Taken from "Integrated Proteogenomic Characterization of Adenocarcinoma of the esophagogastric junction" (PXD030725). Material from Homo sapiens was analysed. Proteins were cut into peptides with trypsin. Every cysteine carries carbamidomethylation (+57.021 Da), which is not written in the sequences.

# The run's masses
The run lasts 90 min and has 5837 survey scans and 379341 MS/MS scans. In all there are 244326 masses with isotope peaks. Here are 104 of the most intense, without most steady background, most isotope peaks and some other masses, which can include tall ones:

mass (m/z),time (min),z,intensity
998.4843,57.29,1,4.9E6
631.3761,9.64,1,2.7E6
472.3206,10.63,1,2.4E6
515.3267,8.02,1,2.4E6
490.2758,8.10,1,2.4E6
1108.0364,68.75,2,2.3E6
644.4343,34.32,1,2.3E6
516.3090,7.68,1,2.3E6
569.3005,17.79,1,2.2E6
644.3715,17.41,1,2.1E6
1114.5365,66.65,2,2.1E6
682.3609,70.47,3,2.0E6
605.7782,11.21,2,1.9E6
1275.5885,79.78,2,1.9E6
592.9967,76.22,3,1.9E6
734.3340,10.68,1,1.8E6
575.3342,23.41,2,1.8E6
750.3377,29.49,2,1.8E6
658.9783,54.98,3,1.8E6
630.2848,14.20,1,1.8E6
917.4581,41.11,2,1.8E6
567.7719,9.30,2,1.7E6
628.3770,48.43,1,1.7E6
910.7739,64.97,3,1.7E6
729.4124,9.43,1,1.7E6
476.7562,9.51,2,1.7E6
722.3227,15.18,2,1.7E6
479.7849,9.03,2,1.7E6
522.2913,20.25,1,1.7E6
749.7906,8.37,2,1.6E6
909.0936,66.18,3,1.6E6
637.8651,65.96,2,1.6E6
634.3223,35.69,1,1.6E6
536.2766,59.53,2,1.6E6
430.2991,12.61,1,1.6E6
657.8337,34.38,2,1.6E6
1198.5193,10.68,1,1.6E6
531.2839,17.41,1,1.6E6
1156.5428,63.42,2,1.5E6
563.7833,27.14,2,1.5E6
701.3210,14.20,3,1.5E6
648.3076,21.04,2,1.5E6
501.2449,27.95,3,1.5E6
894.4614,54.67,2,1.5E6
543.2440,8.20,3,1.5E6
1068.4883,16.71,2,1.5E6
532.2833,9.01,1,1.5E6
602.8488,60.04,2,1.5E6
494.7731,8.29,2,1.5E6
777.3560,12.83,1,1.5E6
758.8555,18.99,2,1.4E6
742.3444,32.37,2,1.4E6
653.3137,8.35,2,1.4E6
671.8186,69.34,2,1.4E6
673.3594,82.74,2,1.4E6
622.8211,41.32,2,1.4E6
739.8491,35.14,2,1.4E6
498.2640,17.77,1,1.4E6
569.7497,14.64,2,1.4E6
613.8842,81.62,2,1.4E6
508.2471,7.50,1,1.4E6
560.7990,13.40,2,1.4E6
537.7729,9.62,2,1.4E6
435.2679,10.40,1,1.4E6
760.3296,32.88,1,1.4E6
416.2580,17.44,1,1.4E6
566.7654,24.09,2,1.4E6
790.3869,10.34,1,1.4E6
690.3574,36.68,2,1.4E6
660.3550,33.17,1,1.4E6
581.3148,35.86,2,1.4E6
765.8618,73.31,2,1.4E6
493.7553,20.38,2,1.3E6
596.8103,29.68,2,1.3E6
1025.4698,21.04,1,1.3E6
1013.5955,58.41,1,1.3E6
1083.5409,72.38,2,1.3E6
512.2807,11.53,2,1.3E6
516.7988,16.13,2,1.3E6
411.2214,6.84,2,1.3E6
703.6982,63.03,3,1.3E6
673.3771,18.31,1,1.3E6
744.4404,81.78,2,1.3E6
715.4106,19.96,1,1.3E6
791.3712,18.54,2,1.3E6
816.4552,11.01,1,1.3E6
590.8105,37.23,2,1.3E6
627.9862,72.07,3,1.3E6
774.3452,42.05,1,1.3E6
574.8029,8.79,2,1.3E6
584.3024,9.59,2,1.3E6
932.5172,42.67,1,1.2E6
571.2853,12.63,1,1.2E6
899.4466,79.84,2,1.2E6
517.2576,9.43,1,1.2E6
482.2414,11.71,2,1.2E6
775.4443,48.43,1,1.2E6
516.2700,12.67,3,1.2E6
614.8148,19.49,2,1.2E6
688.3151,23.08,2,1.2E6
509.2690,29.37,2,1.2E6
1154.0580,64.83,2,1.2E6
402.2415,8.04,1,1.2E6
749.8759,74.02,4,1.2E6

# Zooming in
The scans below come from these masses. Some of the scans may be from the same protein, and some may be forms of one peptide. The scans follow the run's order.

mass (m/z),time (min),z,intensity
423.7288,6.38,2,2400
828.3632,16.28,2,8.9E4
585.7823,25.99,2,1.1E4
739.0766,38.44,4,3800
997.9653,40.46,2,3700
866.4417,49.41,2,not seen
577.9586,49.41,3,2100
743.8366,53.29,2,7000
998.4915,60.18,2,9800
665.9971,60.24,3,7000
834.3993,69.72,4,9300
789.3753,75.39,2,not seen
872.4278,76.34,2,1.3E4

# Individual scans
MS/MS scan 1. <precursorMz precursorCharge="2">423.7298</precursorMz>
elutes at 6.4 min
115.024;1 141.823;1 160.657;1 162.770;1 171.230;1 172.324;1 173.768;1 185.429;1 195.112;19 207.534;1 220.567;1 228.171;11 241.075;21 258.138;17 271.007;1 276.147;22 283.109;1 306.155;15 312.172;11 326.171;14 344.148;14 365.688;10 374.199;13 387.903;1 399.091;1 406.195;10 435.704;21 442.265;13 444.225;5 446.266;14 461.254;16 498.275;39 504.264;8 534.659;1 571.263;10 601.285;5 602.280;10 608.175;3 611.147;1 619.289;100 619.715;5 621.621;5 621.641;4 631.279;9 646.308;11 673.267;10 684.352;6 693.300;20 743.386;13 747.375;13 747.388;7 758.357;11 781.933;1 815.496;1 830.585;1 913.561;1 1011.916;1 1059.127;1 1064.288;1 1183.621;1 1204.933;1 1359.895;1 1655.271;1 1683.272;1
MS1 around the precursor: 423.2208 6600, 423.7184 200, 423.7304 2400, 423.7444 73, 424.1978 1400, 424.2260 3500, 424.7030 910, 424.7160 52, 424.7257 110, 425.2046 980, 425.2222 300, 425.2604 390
Likeliest peptide: VKDVEEK
Confidence: 0.85
Alternative assignments: none
Marked peaks:
228.171 b2
326.171 b3-NH3
365.688 y6-NH3++
374.199 y6++
442.265 b4
504.264 y4
601.285 y5-H2O
619.289 y5
747.388 y6

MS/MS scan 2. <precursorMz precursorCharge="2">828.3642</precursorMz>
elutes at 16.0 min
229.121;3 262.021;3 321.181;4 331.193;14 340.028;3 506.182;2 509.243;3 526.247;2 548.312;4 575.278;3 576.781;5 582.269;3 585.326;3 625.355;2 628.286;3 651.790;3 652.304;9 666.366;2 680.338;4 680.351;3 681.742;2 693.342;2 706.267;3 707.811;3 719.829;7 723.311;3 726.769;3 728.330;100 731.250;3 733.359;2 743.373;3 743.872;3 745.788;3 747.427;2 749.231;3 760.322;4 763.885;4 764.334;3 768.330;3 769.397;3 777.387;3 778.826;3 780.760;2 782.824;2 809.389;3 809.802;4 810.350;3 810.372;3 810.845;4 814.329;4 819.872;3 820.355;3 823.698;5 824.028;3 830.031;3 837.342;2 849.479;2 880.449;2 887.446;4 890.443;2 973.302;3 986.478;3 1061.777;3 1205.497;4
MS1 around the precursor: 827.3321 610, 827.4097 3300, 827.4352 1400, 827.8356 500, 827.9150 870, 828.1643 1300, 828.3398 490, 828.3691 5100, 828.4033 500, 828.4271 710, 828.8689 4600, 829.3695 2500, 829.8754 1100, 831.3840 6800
Likeliest peptide: unidentified

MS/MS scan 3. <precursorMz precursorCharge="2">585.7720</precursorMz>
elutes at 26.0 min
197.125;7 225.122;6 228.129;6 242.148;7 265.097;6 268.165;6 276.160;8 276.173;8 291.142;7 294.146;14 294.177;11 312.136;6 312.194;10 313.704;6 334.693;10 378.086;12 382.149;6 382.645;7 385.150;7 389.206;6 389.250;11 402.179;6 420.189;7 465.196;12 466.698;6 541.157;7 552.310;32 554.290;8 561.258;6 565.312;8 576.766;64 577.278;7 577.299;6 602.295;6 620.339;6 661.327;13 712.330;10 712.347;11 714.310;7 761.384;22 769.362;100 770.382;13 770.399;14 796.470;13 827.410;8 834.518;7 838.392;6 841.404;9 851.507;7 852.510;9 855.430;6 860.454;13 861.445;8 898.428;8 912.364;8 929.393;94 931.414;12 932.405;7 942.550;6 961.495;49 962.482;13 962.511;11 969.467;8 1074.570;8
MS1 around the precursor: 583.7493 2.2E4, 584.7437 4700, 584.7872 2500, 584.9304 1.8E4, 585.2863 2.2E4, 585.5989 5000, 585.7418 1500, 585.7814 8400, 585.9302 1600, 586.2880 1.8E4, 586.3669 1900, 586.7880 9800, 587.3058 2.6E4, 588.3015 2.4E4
Likeliest peptide: QLCGCYLTR
Confidence: 0.99
Alternative assignments: none
Marked peaks:
225.122 b2-NH3
242.148 b2
378.086 internal CGC
385.150 b3-NH3
389.250 y3
402.179 b3
465.196 y7++
552.310 y4
576.766 precursor-H2O++
712.347 y5
769.362 y6
912.364 y7-NH3
929.393 y7

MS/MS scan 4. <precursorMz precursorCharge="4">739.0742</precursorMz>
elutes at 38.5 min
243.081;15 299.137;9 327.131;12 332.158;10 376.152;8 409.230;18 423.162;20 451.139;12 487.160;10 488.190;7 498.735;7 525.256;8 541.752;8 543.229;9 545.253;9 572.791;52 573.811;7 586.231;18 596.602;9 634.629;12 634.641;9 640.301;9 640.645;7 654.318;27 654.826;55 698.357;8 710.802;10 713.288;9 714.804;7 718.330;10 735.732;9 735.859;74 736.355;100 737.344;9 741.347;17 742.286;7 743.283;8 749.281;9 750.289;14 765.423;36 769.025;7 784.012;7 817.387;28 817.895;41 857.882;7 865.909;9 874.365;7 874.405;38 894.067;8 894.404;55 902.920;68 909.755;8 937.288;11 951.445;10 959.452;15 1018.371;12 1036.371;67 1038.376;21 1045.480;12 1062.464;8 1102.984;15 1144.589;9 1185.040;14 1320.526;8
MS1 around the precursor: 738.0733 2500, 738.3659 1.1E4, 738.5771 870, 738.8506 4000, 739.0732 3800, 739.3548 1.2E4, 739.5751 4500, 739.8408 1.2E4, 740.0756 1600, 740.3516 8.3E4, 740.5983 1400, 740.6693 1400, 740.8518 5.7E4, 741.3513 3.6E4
Likeliest peptide: VCYYYDGDIGNYYYGQGHPMKPHR
Confidence: 0.99
Alternative assignments: none
Marked peaks:
299.137 internal YY-CO
327.131 internal YY
409.230 y3
423.162 b3
487.160 internal CYY
545.253 y13+++
572.791 y10++
586.231 b4
654.318 y11++
735.859 y12++
736.355 y12++ isotope
765.423 y6
817.387 y13++
817.895 y13++ isotope
865.909 y14-NH3++
874.405 y14++
894.404 y15-NH3++
902.920 y15++
959.452 y16++
1018.371 b8-H2O
1036.371 b8
1045.480 y18++
1102.984 y19++
1144.589 y10
1320.526 b11

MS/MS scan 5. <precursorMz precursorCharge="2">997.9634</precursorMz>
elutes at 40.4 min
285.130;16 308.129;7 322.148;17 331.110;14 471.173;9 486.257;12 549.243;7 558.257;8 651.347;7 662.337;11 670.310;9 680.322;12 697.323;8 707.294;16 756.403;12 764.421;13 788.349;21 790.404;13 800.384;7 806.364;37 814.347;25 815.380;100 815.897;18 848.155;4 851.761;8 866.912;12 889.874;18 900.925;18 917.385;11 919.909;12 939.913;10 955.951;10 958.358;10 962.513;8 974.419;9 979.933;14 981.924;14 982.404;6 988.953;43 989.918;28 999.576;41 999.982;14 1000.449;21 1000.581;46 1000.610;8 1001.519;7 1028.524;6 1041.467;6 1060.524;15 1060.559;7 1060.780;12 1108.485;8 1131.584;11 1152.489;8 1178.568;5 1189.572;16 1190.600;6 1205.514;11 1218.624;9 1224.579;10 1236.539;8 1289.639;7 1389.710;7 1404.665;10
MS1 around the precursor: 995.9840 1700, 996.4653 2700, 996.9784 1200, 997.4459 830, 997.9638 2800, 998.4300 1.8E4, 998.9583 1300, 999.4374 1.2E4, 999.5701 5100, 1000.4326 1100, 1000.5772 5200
Likeliest peptide: TYTPEDVEGNVQLETGDK
Confidence: 0.90
Alternative assignments: none
Marked peaks:
549.243 y5
662.337 y6
707.294 b6
788.349 b7-H2O
790.404 y7
806.364 b7
815.380 y15++
917.385 b8-H2O
974.419 b9-H2O
988.953 precursor-H2O++
1060.524 y10
1189.572 y11
1205.514 b11

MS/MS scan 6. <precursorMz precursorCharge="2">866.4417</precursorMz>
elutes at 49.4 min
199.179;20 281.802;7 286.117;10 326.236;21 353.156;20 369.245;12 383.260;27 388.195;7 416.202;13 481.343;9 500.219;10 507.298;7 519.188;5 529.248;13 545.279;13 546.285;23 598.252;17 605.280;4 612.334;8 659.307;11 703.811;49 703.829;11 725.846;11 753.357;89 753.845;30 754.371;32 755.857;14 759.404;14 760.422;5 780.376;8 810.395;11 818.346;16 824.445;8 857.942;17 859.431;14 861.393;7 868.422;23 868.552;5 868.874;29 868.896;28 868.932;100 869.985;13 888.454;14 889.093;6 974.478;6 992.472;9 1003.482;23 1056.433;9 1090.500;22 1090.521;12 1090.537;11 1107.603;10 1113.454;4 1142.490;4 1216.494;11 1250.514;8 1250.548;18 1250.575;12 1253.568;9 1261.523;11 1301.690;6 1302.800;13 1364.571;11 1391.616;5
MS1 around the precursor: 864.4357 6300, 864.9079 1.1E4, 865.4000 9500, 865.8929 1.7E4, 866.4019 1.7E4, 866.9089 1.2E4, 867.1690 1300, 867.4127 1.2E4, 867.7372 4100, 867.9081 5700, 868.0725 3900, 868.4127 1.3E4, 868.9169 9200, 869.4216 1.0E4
Likeliest peptide: LIVGVCSDELTHNFK
Confidence: 0.99
Alternative assignments: none
Marked peaks:
199.179 a2
353.156 internal THN
383.260 b4
545.279 y4
703.829 y12++
753.357 y13++
759.404 y6
857.942 precursor-NH3++
888.454 y7
1003.482 y8
1090.521 y9
1250.548 y10

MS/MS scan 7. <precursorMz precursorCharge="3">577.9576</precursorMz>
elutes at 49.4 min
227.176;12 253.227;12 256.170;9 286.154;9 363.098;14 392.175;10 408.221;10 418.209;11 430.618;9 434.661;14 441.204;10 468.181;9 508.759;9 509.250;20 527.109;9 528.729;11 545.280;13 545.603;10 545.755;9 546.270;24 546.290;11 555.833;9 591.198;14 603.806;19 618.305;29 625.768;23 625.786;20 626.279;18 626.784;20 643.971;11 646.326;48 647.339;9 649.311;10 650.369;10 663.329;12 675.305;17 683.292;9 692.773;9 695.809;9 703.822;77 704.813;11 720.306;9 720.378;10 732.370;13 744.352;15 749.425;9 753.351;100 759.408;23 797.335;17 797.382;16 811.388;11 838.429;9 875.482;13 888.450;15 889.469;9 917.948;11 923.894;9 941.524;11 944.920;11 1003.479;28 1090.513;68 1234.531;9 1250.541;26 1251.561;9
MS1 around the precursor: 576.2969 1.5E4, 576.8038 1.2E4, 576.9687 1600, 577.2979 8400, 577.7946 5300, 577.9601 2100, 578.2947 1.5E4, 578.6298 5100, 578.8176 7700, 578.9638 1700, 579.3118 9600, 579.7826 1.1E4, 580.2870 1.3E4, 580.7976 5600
The same neutral mass as scan 6, at another charge and at about the same time. The peaks in common include scan 6's y4, y6, y7, y8, y9, y10, y12++ and y13++.
Likeliest peptide: LIVGVCSDELTHNFK
Confidence: 0.99
Alternative assignments: none
Marked peaks:
227.176 b2
408.221 y3
545.280 y4
545.755 y9++
625.768 y10++
646.326 y5
675.305 y11++
703.822 y12++
744.352 y13-H2O++
753.351 y13++
759.408 y6
888.450 y7
1003.479 y8
1090.513 y9
1250.541 y10

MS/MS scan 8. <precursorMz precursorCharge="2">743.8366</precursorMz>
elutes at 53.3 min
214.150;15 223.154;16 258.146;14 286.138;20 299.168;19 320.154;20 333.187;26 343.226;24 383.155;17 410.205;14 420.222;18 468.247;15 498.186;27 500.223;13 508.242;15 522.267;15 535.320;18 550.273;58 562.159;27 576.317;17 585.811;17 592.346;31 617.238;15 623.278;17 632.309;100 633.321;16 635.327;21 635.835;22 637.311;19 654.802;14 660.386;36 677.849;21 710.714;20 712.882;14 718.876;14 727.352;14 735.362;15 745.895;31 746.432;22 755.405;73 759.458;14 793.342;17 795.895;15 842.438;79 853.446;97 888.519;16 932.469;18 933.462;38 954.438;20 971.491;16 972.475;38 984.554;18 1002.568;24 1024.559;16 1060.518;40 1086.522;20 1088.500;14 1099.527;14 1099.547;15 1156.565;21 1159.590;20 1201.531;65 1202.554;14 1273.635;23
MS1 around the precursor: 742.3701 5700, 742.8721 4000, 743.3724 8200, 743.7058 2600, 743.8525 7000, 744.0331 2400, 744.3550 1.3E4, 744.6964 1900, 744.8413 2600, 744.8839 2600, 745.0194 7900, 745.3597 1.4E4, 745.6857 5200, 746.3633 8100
Likeliest peptide: DGIDDESYGQIFK
Confidence: 0.99
Alternative assignments: none
Marked peaks:
258.146 a3
286.138 b3
299.168 internal GQI
383.155 b4-H2O
498.186 b5-H2O
535.320 y4
592.346 y5
755.405 y6
842.438 y7
954.438 y8-NH3
971.491 y8
1086.522 y9
1201.531 y10

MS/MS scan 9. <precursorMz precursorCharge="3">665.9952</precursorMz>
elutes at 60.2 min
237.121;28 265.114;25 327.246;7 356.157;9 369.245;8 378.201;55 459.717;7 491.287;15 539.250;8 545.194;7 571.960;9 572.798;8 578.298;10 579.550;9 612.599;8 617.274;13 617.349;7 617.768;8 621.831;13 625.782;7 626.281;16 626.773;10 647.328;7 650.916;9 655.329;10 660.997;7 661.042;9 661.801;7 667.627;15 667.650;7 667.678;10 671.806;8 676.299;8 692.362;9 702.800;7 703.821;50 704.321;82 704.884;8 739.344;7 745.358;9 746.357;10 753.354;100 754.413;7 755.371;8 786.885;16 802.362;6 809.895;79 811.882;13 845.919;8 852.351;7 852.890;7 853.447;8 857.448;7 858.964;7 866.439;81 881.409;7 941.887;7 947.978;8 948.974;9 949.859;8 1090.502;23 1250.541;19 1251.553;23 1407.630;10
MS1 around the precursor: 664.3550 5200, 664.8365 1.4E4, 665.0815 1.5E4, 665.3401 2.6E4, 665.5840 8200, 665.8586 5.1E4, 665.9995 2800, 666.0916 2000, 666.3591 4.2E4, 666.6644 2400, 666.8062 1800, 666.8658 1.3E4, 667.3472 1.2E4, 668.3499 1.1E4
Against scan 6, the neutral mass is about 264.09 Da heavier. Shared peaks include scan 6's y9, y10, y12++ and y13++.
Likeliest peptide: TYLIVGVCSDELTHNFK
Confidence: 0.90
Alternative assignments: none
Marked peaks:
237.121 a2
265.114 b2
378.201 b3
491.287 b4
625.782 y10++
703.821 y12++
704.321 y12++ isotope
753.354 y13++
809.895 y14++
866.439 y15++
947.978 y16++
1090.502 y9
1250.541 y10
1251.553 y10 isotope

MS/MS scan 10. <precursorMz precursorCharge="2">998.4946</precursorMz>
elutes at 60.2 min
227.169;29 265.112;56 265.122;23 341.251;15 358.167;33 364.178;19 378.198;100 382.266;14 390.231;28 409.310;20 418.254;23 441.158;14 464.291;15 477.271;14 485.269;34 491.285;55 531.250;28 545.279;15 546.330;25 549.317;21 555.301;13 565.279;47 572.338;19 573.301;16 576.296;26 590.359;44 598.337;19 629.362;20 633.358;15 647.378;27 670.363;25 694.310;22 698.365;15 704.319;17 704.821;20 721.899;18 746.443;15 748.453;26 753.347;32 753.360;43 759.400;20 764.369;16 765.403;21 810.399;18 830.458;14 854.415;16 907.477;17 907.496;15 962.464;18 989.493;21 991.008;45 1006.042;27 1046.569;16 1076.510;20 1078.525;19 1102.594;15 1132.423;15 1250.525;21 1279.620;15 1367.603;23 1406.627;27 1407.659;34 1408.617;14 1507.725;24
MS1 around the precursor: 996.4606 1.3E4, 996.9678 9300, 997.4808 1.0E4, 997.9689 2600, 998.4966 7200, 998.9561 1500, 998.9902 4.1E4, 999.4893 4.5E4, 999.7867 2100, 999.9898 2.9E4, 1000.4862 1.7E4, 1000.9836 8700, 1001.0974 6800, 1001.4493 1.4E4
Same neutral mass as scan 9, at another charge and at about the same time. Recurring here: that scan's b2, b3, b4, y10 and y13++.
Likeliest peptide: TYLIVGVCSDELTHNFK
Confidence: 0.99
Alternative assignments: none
Marked peaks:
265.122 b2
378.198 b3
491.285 b4
545.279 y4
572.338 b5-H2O
590.359 b5
629.362 b6-H2O
647.378 b6
746.443 b7
753.360 y13++
759.400 y6
989.493 precursor-H2O++
1250.525 y10
1406.627 y12

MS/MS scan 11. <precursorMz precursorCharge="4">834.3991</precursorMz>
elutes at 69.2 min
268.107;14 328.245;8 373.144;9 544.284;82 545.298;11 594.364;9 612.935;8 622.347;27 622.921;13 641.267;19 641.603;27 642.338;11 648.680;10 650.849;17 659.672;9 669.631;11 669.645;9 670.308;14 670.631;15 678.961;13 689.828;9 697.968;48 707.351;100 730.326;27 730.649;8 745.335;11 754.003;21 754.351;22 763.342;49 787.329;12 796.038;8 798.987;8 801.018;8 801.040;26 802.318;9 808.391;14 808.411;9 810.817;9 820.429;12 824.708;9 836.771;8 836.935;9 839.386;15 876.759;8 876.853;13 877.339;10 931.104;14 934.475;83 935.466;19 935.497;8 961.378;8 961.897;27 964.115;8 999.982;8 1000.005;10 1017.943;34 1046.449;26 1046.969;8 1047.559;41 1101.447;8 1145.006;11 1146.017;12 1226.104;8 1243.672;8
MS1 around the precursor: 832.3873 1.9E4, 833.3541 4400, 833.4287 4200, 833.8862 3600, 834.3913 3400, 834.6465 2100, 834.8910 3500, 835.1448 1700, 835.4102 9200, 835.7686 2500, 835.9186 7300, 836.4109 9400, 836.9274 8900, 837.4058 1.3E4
Likeliest peptide: HEYIEDVGECHNHMIGIGPVLNIYPWNK
Confidence: 0.90
Alternative assignments: none
Marked peaks:
544.284 y4
622.347 y10++
641.267 b16+++
641.603 b16+++ isotope
642.338 y11-NH3++
650.849 y11++
678.961 b17+++
697.968 b18+++
707.351 y5
730.326 b19+++
763.342 b20+++
787.329 b6
801.040 b21+++
802.318 b13-NH3++
810.817 b13++
820.429 y6
876.759 b23+++
931.104 b24+++
934.475 y7
1017.943 b17++
1046.449 b18++
1047.559 y8
1243.672 y10

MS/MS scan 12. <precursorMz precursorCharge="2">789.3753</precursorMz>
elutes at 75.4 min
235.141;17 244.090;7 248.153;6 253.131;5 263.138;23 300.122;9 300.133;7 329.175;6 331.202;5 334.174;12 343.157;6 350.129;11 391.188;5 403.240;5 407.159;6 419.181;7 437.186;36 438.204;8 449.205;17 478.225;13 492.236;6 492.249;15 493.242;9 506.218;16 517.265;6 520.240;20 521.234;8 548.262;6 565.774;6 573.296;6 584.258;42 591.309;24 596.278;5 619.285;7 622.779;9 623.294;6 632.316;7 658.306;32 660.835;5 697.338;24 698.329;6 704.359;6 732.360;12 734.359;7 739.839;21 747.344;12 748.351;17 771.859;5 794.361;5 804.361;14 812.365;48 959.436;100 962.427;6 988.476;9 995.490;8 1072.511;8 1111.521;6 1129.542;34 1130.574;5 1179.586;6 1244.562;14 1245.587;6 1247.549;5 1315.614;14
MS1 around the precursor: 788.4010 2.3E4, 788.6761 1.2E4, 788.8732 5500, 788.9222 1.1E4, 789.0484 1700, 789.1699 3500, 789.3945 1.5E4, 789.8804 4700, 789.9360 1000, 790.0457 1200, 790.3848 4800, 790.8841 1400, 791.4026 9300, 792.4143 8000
Likeliest peptide: VYADGIFDLFHSGH
Confidence: 0.99
Alternative assignments: none
Marked peaks:
235.141 a2
244.090 internal ADG
263.138 b2
300.133 y3
334.174 b3
419.181 y4-H2O
437.186 y4
449.205 b4
478.225 a5
506.218 b5
584.258 y5
622.779 y11++
658.306 y12++
697.338 y6
739.839 y13++
794.361 y7-H2O
812.365 y7
959.436 y8
1072.511 y9
1111.521 y10-H2O
1129.542 y10
1244.562 y11
1315.614 y12

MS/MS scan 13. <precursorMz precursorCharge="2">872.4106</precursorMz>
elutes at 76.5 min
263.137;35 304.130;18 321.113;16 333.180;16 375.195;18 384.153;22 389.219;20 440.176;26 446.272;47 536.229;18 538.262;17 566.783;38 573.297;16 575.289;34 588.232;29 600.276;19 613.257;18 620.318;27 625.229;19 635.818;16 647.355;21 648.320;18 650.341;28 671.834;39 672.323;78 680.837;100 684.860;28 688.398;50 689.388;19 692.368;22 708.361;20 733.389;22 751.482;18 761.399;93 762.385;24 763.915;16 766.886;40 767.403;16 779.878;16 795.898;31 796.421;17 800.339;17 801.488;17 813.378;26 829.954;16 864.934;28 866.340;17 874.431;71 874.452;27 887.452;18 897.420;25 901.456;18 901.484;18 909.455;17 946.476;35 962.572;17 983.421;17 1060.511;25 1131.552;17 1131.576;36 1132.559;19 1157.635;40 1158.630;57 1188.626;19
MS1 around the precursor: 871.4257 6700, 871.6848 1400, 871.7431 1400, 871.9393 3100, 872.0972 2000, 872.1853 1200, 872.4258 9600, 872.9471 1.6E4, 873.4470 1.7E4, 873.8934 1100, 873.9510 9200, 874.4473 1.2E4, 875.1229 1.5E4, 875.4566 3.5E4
Likeliest peptide: FQLCVLGQNAQTMAY
Confidence: 0.85
Alternative assignments: none
Marked peaks:
384.153 y3
389.219 b3
613.257 y5
620.318 a5
648.320 b5
761.399 b6
946.476 b8
983.421 y9
1060.511 b9
1131.552 b10
1132.559 b10 isotope

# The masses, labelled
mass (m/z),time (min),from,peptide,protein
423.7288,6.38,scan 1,VKDVEEK,PCYT1A
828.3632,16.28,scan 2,not assigned,-
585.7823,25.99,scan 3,QLCGCYLTR,TMLHE
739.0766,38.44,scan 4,VCYYYDGDIGNYYYGQGHPMKPHR,HDAC2
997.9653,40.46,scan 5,TYTPEDVEGNVQLETGDK,CSDE1
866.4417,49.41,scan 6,LIVGVCSDELTHNFK,PCYT1A
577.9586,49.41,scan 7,LIVGVCSDELTHNFK,PCYT1A
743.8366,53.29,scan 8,DGIDDESYGQIFK,HDAC2
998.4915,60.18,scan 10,TYLIVGVCSDELTHNFK,PCYT1A
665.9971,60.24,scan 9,TYLIVGVCSDELTHNFK,PCYT1A
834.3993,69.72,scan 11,HEYIEDVGECHNHMIGIGPVLNIYPWNK,TMLHE
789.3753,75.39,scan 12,VYADGIFDLFHSGH,PCYT1A (or a close relative)
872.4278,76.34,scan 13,FQLCVLGQNAQTMAY,CSDE1

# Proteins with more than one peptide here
- Scans 1, 6, 7, 9, 10 and 12: 4 peptides of Choline-phosphate cytidylyltransferase A (PCYT1A, P49585). These scans cover residues 79-92, 106-122 and 253-259 of its 367 residues. 1 of the peptides could also come from a close relative.
- Scans 3 and 11: 2 peptides of Trimethyllysine dioxygenase, mitochondrial (TMLHE, Q9NVH6). These scans cover residues 299-326 and 399-407 of its 421 residues.
- Scans 4 and 8: 2 peptides of Histone deacetylase 2 (HDAC2, Q92769). These scans cover residues 12-35 and 231-243 of its 488 residues.
- Scans 5 and 13: 2 peptides of Cold shock domain-containing protein E1 (CSDE1, O75534). These scans cover residues 140-157 and 654-668 of its 798 residues.